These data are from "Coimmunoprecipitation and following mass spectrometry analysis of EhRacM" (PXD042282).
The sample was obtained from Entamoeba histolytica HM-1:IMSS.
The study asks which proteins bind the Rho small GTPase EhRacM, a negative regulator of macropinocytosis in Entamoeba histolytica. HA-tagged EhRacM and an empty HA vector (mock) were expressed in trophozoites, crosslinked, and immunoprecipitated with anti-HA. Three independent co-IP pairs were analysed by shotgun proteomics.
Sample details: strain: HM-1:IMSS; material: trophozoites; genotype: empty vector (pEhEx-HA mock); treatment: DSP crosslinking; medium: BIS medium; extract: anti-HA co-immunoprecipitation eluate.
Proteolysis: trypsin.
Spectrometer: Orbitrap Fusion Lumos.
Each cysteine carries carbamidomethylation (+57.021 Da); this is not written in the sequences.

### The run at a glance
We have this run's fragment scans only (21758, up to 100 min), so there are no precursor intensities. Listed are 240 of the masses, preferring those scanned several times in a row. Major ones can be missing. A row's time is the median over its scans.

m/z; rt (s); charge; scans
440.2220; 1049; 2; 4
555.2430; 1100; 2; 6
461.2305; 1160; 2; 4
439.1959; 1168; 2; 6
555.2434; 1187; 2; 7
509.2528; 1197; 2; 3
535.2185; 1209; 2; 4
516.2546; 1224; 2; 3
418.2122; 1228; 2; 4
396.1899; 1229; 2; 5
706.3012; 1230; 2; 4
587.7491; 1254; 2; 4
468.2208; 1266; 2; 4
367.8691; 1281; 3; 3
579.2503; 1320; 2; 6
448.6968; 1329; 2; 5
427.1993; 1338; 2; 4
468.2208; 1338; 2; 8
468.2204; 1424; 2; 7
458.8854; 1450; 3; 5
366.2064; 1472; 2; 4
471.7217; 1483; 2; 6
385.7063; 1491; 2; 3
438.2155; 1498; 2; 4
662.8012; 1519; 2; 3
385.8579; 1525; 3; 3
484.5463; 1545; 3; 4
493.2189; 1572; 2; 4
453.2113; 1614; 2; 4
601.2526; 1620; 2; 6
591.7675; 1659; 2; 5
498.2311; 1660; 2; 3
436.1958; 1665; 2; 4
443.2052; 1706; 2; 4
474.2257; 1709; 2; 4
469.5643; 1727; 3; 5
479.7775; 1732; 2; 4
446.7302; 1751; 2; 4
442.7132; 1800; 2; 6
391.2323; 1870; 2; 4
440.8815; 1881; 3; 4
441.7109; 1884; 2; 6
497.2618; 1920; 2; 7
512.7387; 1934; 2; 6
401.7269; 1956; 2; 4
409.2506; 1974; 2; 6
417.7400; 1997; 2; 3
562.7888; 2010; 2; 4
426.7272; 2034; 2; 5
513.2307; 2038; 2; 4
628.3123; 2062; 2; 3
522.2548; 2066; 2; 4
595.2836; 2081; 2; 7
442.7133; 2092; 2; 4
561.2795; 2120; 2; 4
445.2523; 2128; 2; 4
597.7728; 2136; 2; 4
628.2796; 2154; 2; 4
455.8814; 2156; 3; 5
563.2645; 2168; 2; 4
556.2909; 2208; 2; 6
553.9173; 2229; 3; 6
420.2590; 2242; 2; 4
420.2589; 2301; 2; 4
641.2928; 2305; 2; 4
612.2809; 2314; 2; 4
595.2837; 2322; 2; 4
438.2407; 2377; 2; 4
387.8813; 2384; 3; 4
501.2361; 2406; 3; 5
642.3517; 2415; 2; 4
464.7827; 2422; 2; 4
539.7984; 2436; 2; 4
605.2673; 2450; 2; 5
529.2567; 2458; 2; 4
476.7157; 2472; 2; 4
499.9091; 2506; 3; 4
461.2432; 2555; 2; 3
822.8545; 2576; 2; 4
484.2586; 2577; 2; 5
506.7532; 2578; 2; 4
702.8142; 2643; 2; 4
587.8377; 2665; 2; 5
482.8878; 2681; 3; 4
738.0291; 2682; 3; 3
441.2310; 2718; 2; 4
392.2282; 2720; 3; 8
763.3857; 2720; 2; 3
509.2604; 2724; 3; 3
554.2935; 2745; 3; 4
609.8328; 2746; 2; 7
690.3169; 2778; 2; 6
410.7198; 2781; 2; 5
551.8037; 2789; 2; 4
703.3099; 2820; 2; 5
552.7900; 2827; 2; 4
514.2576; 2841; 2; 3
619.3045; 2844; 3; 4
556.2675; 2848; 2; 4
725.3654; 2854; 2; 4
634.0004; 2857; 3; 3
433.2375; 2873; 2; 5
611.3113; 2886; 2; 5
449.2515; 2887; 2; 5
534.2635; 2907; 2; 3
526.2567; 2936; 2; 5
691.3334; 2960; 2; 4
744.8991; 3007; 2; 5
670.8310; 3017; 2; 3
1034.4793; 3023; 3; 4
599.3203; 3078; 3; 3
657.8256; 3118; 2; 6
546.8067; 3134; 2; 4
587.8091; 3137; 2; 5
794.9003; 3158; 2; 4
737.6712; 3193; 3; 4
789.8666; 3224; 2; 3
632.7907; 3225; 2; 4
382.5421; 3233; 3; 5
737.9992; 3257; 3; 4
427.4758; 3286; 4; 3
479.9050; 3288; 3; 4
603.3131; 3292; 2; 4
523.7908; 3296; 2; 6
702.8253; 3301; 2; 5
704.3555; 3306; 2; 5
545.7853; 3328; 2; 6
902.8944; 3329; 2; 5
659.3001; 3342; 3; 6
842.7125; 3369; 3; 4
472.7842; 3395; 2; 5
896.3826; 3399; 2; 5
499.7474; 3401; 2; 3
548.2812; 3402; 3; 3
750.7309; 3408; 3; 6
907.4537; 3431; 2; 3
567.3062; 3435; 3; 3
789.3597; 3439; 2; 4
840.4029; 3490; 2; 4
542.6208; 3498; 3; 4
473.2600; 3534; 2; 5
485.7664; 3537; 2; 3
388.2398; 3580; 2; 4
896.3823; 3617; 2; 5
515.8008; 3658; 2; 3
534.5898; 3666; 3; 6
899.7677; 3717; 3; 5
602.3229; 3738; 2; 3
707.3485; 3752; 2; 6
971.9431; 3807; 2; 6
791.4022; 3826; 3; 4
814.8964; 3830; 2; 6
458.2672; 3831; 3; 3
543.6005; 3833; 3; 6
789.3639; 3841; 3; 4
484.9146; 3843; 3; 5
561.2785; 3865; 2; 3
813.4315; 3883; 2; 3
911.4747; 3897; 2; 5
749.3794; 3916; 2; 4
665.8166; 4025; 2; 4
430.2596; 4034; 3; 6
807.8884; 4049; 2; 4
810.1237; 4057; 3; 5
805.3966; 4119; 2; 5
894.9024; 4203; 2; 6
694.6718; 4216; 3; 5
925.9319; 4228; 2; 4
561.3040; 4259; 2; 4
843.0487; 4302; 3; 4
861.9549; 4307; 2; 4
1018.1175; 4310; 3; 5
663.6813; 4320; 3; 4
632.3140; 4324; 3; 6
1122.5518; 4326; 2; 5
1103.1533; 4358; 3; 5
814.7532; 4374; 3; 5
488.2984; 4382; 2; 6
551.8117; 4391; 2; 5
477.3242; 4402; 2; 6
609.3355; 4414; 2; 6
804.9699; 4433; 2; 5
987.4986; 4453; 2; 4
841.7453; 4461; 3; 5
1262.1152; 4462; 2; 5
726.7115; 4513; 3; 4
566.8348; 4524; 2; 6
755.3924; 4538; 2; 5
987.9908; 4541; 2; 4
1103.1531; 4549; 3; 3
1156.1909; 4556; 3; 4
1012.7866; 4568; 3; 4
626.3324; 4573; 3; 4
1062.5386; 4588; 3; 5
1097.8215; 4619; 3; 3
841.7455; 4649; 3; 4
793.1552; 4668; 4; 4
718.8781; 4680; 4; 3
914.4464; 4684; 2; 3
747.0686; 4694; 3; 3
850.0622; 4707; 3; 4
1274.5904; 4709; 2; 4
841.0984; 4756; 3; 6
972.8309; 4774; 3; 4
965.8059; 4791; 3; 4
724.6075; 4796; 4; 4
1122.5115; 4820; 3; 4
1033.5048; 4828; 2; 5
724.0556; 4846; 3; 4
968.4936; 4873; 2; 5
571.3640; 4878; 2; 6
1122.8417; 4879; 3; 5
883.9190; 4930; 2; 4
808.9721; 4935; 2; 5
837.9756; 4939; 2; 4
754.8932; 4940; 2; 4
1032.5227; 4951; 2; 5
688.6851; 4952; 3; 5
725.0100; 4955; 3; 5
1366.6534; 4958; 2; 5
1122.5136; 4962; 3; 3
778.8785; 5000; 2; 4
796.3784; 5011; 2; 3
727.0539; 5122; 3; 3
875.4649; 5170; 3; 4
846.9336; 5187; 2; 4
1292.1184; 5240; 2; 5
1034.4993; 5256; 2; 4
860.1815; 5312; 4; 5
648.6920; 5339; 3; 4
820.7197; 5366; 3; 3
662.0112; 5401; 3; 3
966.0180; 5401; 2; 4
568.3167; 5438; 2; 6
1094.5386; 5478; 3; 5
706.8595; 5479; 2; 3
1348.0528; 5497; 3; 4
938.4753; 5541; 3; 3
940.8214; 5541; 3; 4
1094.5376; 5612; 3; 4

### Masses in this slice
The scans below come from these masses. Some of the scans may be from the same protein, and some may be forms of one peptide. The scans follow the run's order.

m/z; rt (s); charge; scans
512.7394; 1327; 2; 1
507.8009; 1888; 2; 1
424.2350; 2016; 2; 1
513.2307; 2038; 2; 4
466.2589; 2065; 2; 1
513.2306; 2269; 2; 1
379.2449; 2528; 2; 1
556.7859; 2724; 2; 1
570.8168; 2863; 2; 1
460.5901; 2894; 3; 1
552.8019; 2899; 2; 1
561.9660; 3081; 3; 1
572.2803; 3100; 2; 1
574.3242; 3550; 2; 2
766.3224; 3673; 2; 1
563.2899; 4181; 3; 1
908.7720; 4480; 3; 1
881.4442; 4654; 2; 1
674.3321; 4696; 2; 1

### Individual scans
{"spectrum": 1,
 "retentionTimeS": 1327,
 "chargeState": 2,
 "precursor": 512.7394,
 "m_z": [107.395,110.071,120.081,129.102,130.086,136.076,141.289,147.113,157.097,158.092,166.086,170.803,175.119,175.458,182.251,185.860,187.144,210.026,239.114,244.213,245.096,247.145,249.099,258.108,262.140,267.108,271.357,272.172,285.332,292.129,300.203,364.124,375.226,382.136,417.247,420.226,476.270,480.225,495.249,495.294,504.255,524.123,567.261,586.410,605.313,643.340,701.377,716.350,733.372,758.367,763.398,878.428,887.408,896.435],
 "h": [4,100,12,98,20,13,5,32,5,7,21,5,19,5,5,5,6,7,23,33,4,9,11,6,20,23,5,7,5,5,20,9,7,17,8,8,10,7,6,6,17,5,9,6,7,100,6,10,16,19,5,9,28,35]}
Sequence: HEDPEIER
Conf.: 99%
Alternatives: nothing close
Fragment assignments:
ion	m/z
immonium H	110.071
y1-NH3	158.092
y1	175.119
a2	239.114
b2-H2O	249.099
b2	267.108
b3-H2O	364.124
b3	382.136
y3	417.247
y5	643.340
y6	758.367
y7	887.408
Looks chimeric with: KYQETLDK (2+, m/z 512.77): y1 147.113, y2 262.140, y3 375.226, b3 420.226, y4 476.270, y5 605.313, y6 733.372, b6 763.398, b7 878.428, y7 896.435

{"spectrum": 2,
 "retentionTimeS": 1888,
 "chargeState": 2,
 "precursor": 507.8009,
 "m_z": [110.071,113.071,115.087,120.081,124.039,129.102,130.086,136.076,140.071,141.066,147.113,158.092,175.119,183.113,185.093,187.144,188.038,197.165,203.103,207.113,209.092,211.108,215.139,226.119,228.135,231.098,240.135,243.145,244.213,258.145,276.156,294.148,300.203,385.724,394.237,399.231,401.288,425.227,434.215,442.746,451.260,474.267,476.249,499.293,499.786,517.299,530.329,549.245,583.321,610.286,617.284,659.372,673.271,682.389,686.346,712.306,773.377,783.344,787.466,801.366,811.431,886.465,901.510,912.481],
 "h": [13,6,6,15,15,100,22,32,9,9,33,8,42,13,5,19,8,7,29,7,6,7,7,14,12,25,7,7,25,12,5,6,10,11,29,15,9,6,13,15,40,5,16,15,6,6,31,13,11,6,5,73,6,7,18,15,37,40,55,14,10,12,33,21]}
Sequence: INKEEIIR
Conf.: 99%
Alternatives: nothing close
Fragment assignments:
ion	m/z
y1-NH3	158.092
y1	175.119
b2-NH3	211.108
b2	228.135
y6-NH3^2	385.724
y6^2	394.237
y3	401.288
y7-NH3^2	442.746
y7^2	451.260
prec-NH3^2	499.293
y4	530.329
y5	659.372
y6	787.466
y7	901.510
Looks chimeric with: TEAYDVCR (2+, m/z 507.22): b2 231.098, y3 434.215, y4 549.245, y5 712.306, y6 783.344

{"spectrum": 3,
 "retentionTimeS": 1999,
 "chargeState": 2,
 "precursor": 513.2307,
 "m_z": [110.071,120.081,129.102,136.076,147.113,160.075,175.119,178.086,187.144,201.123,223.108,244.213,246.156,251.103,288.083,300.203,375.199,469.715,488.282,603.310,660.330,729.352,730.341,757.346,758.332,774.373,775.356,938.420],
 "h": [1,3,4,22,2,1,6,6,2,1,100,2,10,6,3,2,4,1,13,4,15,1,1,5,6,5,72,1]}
Sequence: DKEEYDAR
Conf.: 25%
Alternatives: other, 75%
Fragment assignments:
ion	m/z
immonium Y	136.076
y1	175.119
y2	246.156
Looks chimeric with: SYNGDLEAR (2+, m/z 512.74): b2 251.103, y3 375.199, y4 488.282, y5 603.310, y6 660.330, y7 774.373

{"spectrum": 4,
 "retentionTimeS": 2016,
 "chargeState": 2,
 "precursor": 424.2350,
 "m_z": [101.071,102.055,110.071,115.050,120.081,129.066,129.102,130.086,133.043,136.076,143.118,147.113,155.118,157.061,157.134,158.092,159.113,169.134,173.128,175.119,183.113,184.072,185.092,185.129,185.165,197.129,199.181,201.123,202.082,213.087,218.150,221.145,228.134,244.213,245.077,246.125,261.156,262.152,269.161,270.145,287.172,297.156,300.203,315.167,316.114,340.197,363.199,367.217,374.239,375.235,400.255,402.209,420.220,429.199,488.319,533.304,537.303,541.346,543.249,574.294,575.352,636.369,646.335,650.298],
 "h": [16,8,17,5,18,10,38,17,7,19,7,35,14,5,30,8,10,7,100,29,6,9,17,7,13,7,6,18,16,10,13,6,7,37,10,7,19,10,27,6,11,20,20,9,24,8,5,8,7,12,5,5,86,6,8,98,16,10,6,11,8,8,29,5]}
Sequence: GGSILGTSR
Conf.: 99%
Alternatives: nothing close
Fragment assignments:
ion	m/z
b2	115.050
y1-NH3	158.092
y1	175.119
b3-H2O	184.072
b3	202.082
y2	262.152
a4	287.172
b4-H2O	297.156
b4	315.167
y3	363.199
y7^2	367.217
y4-H2O	402.209
y4	420.220
y5	533.304

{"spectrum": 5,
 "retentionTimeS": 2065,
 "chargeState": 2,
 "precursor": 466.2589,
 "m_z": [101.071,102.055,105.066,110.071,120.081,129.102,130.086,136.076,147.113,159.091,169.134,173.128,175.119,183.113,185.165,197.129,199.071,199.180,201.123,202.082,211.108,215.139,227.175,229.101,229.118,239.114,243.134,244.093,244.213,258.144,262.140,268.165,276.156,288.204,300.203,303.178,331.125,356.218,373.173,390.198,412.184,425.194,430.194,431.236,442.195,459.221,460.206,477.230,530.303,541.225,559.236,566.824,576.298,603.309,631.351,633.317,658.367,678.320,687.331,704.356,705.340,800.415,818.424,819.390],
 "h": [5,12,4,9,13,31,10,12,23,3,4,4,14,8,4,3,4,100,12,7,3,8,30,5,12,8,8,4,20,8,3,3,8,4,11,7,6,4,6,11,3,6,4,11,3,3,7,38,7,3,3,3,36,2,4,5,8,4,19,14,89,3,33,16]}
Sequence: LLEVSNEK
Conf.: 99%
Alternatives: nothing close
Fragment assignments:
ion	m/z
immonium E	102.055
y1-H2O	129.102
y1-NH3	130.086
y1	147.113
a2	199.180
EV-CO internal	201.123
SN internal	202.082
EV-H2O internal	211.108
LE-CO internal	215.139
b2	227.175
EV internal	229.118
LE internal	243.134
NE internal	244.093
y2-H2O	258.144
y2	276.156
SNE internal	331.125
b3	356.218
y3-NH3	373.173
y3	390.198
EVSN internal	430.194
y4-H2O	459.221
y4-NH3	460.206
y4	477.230
y5	576.298
y6-H2O	687.331
y6	705.340
y7-H2O	800.415
y7	818.424

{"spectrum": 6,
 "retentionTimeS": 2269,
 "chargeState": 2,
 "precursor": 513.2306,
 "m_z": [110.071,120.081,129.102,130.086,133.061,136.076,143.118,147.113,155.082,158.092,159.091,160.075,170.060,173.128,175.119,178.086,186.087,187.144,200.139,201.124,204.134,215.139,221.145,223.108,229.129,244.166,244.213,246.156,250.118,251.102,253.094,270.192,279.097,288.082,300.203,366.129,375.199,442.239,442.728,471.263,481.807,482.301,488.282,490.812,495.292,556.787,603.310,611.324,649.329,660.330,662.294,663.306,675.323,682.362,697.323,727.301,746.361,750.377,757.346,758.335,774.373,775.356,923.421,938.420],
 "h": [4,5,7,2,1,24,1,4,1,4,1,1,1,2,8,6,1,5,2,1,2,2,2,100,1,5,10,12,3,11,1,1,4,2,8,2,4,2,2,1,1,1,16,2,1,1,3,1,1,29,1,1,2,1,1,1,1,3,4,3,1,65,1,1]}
Sequence: unknown

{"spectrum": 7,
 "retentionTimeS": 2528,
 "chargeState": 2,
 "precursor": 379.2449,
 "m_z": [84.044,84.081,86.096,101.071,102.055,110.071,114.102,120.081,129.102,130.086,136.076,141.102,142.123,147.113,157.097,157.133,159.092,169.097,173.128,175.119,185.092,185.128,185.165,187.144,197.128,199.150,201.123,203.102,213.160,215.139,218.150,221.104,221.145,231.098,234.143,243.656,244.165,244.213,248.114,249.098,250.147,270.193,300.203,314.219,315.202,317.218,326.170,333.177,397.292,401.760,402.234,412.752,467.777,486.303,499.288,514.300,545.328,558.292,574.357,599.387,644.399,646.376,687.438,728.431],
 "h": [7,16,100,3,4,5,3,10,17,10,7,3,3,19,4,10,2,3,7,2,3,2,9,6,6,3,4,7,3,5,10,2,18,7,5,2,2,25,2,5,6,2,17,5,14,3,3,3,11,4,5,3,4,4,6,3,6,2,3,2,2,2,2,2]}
Sequence: IVVLDAK
Conf.: 95%
Alternatives: nothing close
Fragment assignments:
ion	m/z
immonium K-NH3	84.081
immonium L/I	86.096
y1-H2O	129.102
y1-NH3	130.086
y1	147.113
a2	185.165
y2-NH3	201.123
b2	213.160
y2	218.150
y3	333.177
y5	545.328
y6	644.399

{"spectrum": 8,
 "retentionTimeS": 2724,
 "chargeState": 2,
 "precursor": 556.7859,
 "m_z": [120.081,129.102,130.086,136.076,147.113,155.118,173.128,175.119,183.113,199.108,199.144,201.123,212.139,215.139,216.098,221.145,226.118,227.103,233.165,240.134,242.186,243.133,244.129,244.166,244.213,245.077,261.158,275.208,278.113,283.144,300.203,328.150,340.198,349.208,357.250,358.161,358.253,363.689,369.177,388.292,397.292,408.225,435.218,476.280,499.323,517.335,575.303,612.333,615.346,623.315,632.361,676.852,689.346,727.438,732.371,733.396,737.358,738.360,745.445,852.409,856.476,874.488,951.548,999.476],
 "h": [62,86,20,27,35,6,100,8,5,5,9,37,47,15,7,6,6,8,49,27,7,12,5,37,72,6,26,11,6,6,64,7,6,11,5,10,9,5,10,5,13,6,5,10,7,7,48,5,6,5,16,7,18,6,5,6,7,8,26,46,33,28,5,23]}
Sequence: IFYNPETTK
Conf.: 99%
Alternatives: nothing close
Fragment assignments:
ion	m/z
immonium F	120.081
y1-H2O	129.102
y1-NH3	130.086
immonium Y	136.076
y1	147.113
a2	233.165
b2	261.158
PET internal	328.150
y3	349.208
y5	575.303
y6	689.346
y7	852.409
y8	999.476

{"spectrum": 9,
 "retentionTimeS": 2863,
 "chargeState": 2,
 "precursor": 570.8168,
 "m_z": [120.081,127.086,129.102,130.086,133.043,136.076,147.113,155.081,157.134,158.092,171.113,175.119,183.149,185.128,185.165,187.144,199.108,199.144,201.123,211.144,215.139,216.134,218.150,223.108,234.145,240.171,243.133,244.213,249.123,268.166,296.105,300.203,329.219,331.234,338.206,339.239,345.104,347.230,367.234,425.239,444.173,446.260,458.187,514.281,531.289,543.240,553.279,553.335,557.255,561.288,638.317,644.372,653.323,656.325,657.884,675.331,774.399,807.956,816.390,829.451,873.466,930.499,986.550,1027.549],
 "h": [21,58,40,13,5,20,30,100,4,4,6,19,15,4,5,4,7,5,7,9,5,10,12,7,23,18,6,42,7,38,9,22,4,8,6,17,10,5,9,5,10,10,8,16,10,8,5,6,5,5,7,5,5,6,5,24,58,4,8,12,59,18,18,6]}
Sequence: GPIVVNDDIAK
Conf.: 99%
Alternatives: nothing close
Fragment assignments:
ion	m/z
a2	127.086
y1-H2O	129.102
y1-NH3	130.086
y1	147.113
b2	155.081
IA-CO internal	157.134
PI-CO internal	183.149
IA internal	185.128
VV internal	199.144
y2-NH3	201.123
PI internal	211.144
y2	218.150
a3	240.171
b3	268.166
y3	331.234
a4	339.239
NDD internal	345.104
b4	367.234
VNDD internal	444.173
y4	446.260
NDDI internal	458.187
y5	561.288
y6	675.331
y7	774.399
y8	873.466
y9	986.550

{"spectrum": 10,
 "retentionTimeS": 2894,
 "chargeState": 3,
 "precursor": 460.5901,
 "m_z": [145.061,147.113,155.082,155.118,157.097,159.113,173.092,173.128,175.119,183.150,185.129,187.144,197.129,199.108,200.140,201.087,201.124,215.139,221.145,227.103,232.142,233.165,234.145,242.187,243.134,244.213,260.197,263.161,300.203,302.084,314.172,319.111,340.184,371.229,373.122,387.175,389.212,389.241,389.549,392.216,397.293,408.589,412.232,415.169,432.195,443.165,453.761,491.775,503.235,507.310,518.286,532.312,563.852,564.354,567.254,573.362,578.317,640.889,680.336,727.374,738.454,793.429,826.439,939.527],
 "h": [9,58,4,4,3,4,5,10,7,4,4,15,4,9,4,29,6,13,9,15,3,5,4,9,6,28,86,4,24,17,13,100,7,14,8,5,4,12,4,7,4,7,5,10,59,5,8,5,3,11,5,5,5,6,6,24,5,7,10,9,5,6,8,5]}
Sequence: LTPEIVSDIHQK
Conf.: 90%
Alternatives: nothing close
Fragment assignments:
ion	m/z
y1	147.113
a2	187.144
b2-H2O	197.129
b2	215.139
y4^2	263.161
y10^3	389.212
y10^3 isotope	389.549
y3	412.232
y6	727.374
y7	826.439
y8	939.527

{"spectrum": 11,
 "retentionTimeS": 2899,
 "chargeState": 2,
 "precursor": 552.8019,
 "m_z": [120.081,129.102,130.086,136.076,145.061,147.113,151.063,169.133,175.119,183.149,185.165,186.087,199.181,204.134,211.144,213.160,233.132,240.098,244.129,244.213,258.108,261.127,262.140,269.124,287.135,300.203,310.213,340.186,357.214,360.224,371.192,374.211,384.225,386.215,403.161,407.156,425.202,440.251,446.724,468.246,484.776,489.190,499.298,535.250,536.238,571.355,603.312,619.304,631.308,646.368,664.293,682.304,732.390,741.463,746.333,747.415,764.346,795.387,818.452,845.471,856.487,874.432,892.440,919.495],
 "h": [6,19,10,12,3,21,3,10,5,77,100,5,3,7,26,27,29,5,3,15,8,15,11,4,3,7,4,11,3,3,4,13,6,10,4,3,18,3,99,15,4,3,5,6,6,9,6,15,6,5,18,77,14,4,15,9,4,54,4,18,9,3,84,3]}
Sequence: LVPIEQYDK
Conf.: 99%
Alternatives: nothing close
Fragment assignments:
ion	m/z
y1-H2O	129.102
y1-NH3	130.086
immonium Y	136.076
y1	147.113
PI-CO internal	183.149
a2	185.165
PI internal	211.144
b2	213.160
EQ-H2O internal	240.098
y2-H2O	244.129
EQ internal	258.108
y2	262.140
b3	310.213
PIE internal	340.186
IEQ internal	371.192
QYD internal	407.156
y3	425.202
y7^2	446.724
PIEQ internal	468.246
y4-H2O	535.250
y4-NH3	536.238
PIEQY internal	631.308
y5-H2O	664.293
y5	682.304
PIEQYD internal	746.333
y6	795.387
y7-H2O	874.432
y7	892.440

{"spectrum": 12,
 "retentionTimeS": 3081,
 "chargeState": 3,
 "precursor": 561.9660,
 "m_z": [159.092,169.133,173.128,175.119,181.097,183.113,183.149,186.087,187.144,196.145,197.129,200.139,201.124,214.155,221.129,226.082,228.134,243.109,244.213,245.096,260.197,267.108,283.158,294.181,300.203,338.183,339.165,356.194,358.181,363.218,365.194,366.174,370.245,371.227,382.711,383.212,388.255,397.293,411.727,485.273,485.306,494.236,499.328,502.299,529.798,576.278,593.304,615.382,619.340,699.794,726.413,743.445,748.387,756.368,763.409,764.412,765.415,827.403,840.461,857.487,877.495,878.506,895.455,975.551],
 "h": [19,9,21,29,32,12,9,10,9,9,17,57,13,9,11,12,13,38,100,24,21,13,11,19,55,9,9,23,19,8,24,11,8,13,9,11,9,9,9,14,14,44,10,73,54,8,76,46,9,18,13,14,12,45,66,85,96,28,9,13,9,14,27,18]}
Sequence: NLHEVYANQINQLK
Conf.: 99%
Alternatives: nothing close
Fragment assignments:
ion	m/z
a2	200.139
b2	228.134
y2	260.197
NQI internal	356.194
b3	365.194
y3-H2O	370.245
y3-NH3	371.227
y3	388.255
y4-NH3	485.273
b4	494.236
y4	502.299
b5-NH3	576.278
b5	593.304
y5	615.382
y6-NH3	726.413
y6	743.445
b6	756.368
b7	827.403
y7-NH3	840.461
y7	857.487

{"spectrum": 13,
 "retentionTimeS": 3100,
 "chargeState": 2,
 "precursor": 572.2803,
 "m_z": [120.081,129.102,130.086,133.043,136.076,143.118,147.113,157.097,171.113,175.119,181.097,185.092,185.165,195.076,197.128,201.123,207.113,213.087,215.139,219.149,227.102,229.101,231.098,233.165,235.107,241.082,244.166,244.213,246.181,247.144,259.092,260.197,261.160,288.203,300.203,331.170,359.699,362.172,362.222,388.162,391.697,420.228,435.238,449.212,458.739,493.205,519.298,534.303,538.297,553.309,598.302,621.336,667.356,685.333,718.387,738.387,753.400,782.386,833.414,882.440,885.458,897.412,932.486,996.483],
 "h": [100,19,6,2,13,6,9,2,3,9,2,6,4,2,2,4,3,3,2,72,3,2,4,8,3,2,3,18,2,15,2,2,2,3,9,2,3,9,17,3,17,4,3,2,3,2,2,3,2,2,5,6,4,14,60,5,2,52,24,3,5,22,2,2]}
Sequence: FVDPSYM[Oxidation]IR
Conf.: 99%
Alternatives: nothing close
Fragment assignments:
ion	m/z
immonium F	120.081
immonium Y	136.076
PS-CO internal	157.097
y1	175.119
PS internal	185.092
DP internal	213.087
a2	219.149
b2	247.144
y2	288.203
y6-CH4SO^2	359.699
b3	362.172
y6^2	391.697
y3	435.238
y7^2	449.212
y4-CH4SO	534.303
y4	598.302
y5-CH4SO	621.336
y5	685.333
y6-CH4SO	718.387
y6	782.386
y7-CH4SO	833.414
y7	897.412
y8-CH4SO	932.486
y8	996.483

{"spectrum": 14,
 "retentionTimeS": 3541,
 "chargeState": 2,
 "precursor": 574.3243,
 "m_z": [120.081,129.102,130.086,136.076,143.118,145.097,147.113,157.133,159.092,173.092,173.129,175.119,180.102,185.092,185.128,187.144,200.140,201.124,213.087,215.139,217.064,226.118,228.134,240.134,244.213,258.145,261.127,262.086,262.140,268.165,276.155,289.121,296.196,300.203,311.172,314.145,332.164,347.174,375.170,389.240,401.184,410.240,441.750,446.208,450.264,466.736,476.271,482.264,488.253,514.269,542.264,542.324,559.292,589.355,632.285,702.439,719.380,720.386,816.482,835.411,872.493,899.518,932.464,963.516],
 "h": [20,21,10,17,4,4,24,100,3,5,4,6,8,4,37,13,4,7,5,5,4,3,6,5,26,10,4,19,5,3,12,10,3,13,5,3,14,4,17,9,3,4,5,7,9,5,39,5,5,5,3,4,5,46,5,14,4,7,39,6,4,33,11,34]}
Sequence: AIM[Oxidation]NIISLEK
Conf.: 99%
Alternatives: nothing close
Fragment assignments:
ion	m/z
y1-H2O	129.102
y1-NH3	130.086
y1	147.113
a2	157.133
IS-CO internal	173.129
b2	185.128
NI-CO internal	200.140
IS internal	201.124
NI internal	228.134
y2-H2O	258.145
IM[Oxidation] internal	261.127
M[Oxidation]N internal	262.086
b3-CH4SO	268.165
y2	276.155
b3	332.164
IM[Oxidation]N internal	375.170
y3	389.240
b4	446.208
y8-CH4SO^2	450.264
y4	476.271
y8^2	482.264
IM[Oxidation]NI internal	488.253
b5-NH3	542.264
prec-CH4SO^2	542.324
b5	559.292
y5	589.355
y6	702.439
y7	816.482
b8	872.493
y8-CH4SO	899.518
y8	963.516

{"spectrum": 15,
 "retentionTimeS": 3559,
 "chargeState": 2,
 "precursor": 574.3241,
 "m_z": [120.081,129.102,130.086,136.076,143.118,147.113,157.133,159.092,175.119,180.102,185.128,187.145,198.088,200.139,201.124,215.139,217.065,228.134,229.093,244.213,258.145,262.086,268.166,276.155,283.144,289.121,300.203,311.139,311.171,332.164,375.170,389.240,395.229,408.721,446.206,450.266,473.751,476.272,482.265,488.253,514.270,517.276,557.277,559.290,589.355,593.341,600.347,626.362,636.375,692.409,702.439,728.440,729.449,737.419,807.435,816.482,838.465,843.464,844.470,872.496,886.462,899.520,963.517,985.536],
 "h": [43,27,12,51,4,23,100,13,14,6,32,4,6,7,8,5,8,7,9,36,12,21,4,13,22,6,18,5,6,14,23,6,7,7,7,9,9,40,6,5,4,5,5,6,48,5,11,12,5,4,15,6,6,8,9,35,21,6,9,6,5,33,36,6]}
The same precursor as scan 14 and at about the same time. Shared peaks include scan 14's y2, y3, y4, y5, y6, y7, y8 and y8^2.
Sequence: AIM[Oxidation]NIISLEK
Conf.: 99%
Alternatives: nothing close
Fragment assignments:
ion	m/z
y1-H2O	129.102
y1-NH3	130.086
y1	147.113
a2	157.133
b2	185.128
NI-CO internal	200.139
IS internal	201.124
NI internal	228.134
y2-H2O	258.145
M[Oxidation]N internal	262.086
b3-CH4SO	268.166
y2	276.155
b3	332.164
IM[Oxidation]N internal	375.170
y3	389.240
b4	446.206
y8-CH4SO^2	450.266
y8-NH3^2	473.751
y4	476.272
y8^2	482.265
IM[Oxidation]NI internal	488.253
b5	559.290
y5	589.355
y6	702.439
y7	816.482
b8	872.496
y8-CH4SO	899.520
y8	963.517

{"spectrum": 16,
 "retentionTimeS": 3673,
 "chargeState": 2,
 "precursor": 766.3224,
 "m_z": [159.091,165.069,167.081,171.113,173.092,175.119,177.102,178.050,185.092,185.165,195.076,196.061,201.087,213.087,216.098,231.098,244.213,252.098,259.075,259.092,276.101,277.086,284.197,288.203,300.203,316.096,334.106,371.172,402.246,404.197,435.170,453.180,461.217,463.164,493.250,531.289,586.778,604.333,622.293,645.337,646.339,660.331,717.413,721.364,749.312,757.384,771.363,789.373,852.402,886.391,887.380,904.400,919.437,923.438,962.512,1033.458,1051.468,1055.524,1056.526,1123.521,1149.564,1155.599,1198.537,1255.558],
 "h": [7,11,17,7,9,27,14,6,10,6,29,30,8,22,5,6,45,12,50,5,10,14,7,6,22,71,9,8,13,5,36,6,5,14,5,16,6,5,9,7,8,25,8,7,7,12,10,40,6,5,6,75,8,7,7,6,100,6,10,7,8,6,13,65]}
Sequence: EM[Oxidation]GFFDEEENLR
Conf.: 99%
Alternatives: nothing close
Fragment assignments:
ion	m/z
y1	175.119
b2-CH4SO	213.087
EE-CO internal	231.098
b2-H2O	259.075
EE internal	259.092
b2	277.086
y2	288.203
b3-H2O	316.096
b3	334.106
y3	402.246
b4-H2O	463.164
y4	531.289
y5	660.331
y6-H2O	771.363
y6	789.373
y7-H2O	886.391
y7-NH3	887.380
y7	904.400
y8-H2O	1033.458
y8	1051.468
y9	1198.537
y10	1255.558

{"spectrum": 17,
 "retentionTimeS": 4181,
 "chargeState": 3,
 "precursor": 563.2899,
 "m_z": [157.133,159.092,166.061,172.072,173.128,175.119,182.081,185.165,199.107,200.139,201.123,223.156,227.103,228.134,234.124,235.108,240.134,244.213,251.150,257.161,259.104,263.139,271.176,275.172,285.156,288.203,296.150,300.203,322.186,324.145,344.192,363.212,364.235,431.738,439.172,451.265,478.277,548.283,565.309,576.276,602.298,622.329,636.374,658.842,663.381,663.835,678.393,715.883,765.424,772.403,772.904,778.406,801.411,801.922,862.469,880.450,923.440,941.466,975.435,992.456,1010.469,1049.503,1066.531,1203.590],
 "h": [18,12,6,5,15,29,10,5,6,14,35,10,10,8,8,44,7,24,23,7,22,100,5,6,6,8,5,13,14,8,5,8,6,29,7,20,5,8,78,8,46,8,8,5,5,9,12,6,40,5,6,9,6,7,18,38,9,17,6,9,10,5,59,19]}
Sequence: SGNILHWDSINYLR
Conf.: 99%
Alternatives: nothing close
Fragment assignments:
ion	m/z
immonium W	159.092
GN internal	172.072
SI-CO internal	173.128
y1	175.119
NI-CO internal	200.139
SI internal	201.123
LH-CO internal	223.156
NI internal	228.134
LH internal	251.150
b3	259.104
y2-NH3	271.176
GNI internal	285.156
y2	288.203
HW-CO internal	296.150
HW internal	324.145
ILH internal	364.235
HWD internal	439.172
y3	451.265
NILH internal	478.277
y4-NH3	548.283
y4	565.309
y9^2	602.298
b6	622.329
y10^2	658.842
y5	678.393
y6	765.424
y12^2	772.403
y12^2 isotope	772.904
y7	880.450
b8	923.440
b9-H2O	992.456
b9	1010.469
y8-NH3	1049.503
y8	1066.531
y9	1203.590

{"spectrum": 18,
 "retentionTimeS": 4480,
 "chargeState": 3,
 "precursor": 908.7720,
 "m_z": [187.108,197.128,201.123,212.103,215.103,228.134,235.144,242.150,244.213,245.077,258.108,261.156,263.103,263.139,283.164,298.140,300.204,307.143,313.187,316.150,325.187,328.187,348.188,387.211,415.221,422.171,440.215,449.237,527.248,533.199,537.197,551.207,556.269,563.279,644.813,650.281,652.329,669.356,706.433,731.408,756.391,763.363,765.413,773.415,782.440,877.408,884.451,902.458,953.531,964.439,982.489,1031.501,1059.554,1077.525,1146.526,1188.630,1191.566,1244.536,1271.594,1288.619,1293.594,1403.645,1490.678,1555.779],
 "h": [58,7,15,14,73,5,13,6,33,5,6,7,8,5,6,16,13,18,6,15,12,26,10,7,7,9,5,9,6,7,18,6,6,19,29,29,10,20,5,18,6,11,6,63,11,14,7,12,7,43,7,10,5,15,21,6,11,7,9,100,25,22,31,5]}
Sequence: ALQENLIGGYGTDVFDEEPINTSNK
Conf.: 99%
Alternatives: nothing close
Fragment assignments:
ion	m/z
IGG internal	228.134
y2	261.156
TDV-H2O internal	298.140
b3	313.187
TDV internal	316.150
PIN internal	325.187
y3	348.188
y7^2	387.211
y4	449.237
b5	556.269
y5	563.279
b6-NH3	652.329
b6	669.356
y7-NH3	756.391
b7-NH3	765.413
y7	773.415
b7	782.440
y8-H2O	884.451
y8	902.458
y9	1031.501
b10	1059.554
y10	1146.526
y11	1293.594
y13-NH3	1490.678
Looks chimeric with: DVLSDPNLSNILDDCK (2+, m/z 909.44): b2 215.103, y2 307.143, b3 328.187, b4 415.221, y3 422.171, y4 537.197, y5 650.281, y6 763.363, y7 877.408, y8 964.439, y9 1077.525, y10 1191.566, y11 1288.619, y12 1403.645

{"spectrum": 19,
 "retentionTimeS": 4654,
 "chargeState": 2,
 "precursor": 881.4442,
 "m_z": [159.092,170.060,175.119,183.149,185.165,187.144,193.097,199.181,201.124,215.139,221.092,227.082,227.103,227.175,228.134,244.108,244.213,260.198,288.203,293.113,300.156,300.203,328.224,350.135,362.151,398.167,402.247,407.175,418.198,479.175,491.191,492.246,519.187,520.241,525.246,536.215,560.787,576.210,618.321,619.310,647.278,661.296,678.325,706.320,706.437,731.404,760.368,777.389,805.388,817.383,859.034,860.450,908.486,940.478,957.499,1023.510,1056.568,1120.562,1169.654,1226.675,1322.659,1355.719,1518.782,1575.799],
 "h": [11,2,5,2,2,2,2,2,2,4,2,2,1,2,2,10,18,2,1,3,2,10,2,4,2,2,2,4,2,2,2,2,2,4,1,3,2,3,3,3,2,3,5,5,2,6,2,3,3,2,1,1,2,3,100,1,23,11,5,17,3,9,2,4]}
Sequence: WGYEGLVPELSEVQR
Conf.: 99%
Alternatives: nothing close
Fragment assignments:
ion	m/z
immonium W	159.092
y1	175.119
GY-CO internal	193.097
LS internal	201.124
GY internal	221.092
PE internal	227.103
VQ internal	228.134
b2	244.108
YE internal	293.113
EGL internal	300.156
GYE internal	350.135
y3	402.247
b3	407.175
b4	536.215
y5	618.321
a6	678.325
b6	706.320
y6	731.404
a7	777.389
b7	805.388
y7	860.450
y8-NH3	940.478
y8	957.499
y9	1056.568
y10	1169.654
y11	1226.675
y12	1355.719
y13	1518.782
y14	1575.799

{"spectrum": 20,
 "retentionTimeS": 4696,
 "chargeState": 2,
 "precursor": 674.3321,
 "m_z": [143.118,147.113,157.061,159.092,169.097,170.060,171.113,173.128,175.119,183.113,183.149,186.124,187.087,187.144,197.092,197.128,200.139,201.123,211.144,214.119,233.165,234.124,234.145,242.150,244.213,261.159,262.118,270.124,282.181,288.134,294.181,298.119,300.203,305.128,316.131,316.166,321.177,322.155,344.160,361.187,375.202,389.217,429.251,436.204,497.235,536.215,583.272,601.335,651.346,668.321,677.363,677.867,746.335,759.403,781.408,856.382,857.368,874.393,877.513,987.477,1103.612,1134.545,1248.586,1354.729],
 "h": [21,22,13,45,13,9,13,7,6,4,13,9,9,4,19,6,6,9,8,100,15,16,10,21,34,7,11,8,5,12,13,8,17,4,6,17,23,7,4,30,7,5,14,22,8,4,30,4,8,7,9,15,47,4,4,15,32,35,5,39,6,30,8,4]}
Sequence: VNFLQYFDSSK
Conf.: 99%
Alternatives: nothing close
Fragment assignments:
ion	m/z
y1	147.113
a2	186.124
b2-NH3	197.092
b2	214.119
FL-CO internal	233.165
NF-CO internal	234.124
y2	234.145
LQ internal	242.150
FL internal	261.159
NF internal	262.118
y3	321.177
b3-NH3	344.160
b3	361.187
NFL internal	375.202
FLQ internal	389.217
y4	436.204
y5	583.272
y6	746.335
y7-H2O	856.382
y7-NH3	857.368
y7	874.393
y8	987.477
y9	1134.545
y10	1248.586

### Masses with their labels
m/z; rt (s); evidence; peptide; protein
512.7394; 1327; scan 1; HEDPEIER; D-glycerate dehydrogenase, putative (A0A8U0WPL6)
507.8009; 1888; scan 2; INKEEIIR; Uncharacterized protein (C4M2G3)
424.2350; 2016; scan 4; GGSILGTSR; PPi-PFK
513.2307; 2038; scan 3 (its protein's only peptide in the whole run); DKEEYDAR (only a guess); Uncharacterized protein (B1N3W4), if the peptide is right (rests on one peptide)
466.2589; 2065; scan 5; LLEVSNEK; D-glycerate dehydrogenase, putative (A0A8U0WPL6)
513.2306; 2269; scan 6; unlabelled; -
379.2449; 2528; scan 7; IVVLDAK; D-glycerate dehydrogenase, putative (A0A8U0WPL6)
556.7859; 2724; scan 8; IFYNPETTK; PPi-PFK
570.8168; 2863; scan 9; GPIVVNDDIAK; D-glycerate dehydrogenase, putative (A0A8U0WPL6)
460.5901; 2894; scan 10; LTPEIVSDIHQK; PPi-PFK
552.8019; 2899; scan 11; LVPIEQYDK; Uncharacterized protein (C4M2G3)
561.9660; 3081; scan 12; NLHEVYANQINQLK; Ubiquitin-like protein (C4LUL1)
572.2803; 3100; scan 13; FVDPSYM[Oxidation]IR; PPi-PFK
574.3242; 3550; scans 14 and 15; AIM[Oxidation]NIISLEK; Uncharacterized protein (C4M2G3)
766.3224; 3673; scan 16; EM[Oxidation]GFFDEEENLR; Ubiquitin-like protein (C4LUL1)
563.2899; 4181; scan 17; SGNILHWDSINYLR; PPi-PFK
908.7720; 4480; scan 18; ALQENLIGGYGTDVFDEEPINTSNK; D-glycerate dehydrogenase, putative (A0A8U0WPL6)
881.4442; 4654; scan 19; WGYEGLVPELSEVQR; PPi-PFK
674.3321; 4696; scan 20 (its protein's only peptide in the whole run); VNFLQYFDSSK; Uncharacterized protein (C4M5F5) (rests on one peptide)

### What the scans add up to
- Scans 1, 5, 7, 9 and 18: 5 peptides of D-glycerate dehydrogenase, putative (EHI_134030, A0A8U0WPL6). These scans cover residues 3-9, 182-189 and 236-279 of its 318 residues.
- Scans 2, 11, 14 and 15: 3 peptides of Uncharacterized protein (EHI_040340, C4M2G3). These scans cover residues 161-168, 177-185 and 196-205 of its 205 residues.
- Scans 4, 8, 10, 13, 17 and 19: 6 peptides of ATP-dependent 6-phosphofructokinase (PPi-PFK, Q27651). These scans cover residues 74-82, 120-155, 325-338 and 357-365 of its 436 residues.
- Scans 12 and 16: 2 peptides of Ubiquitin-like protein (EHI_022980, C4LUL1). These scans cover residues 280-305 of its 327 residues.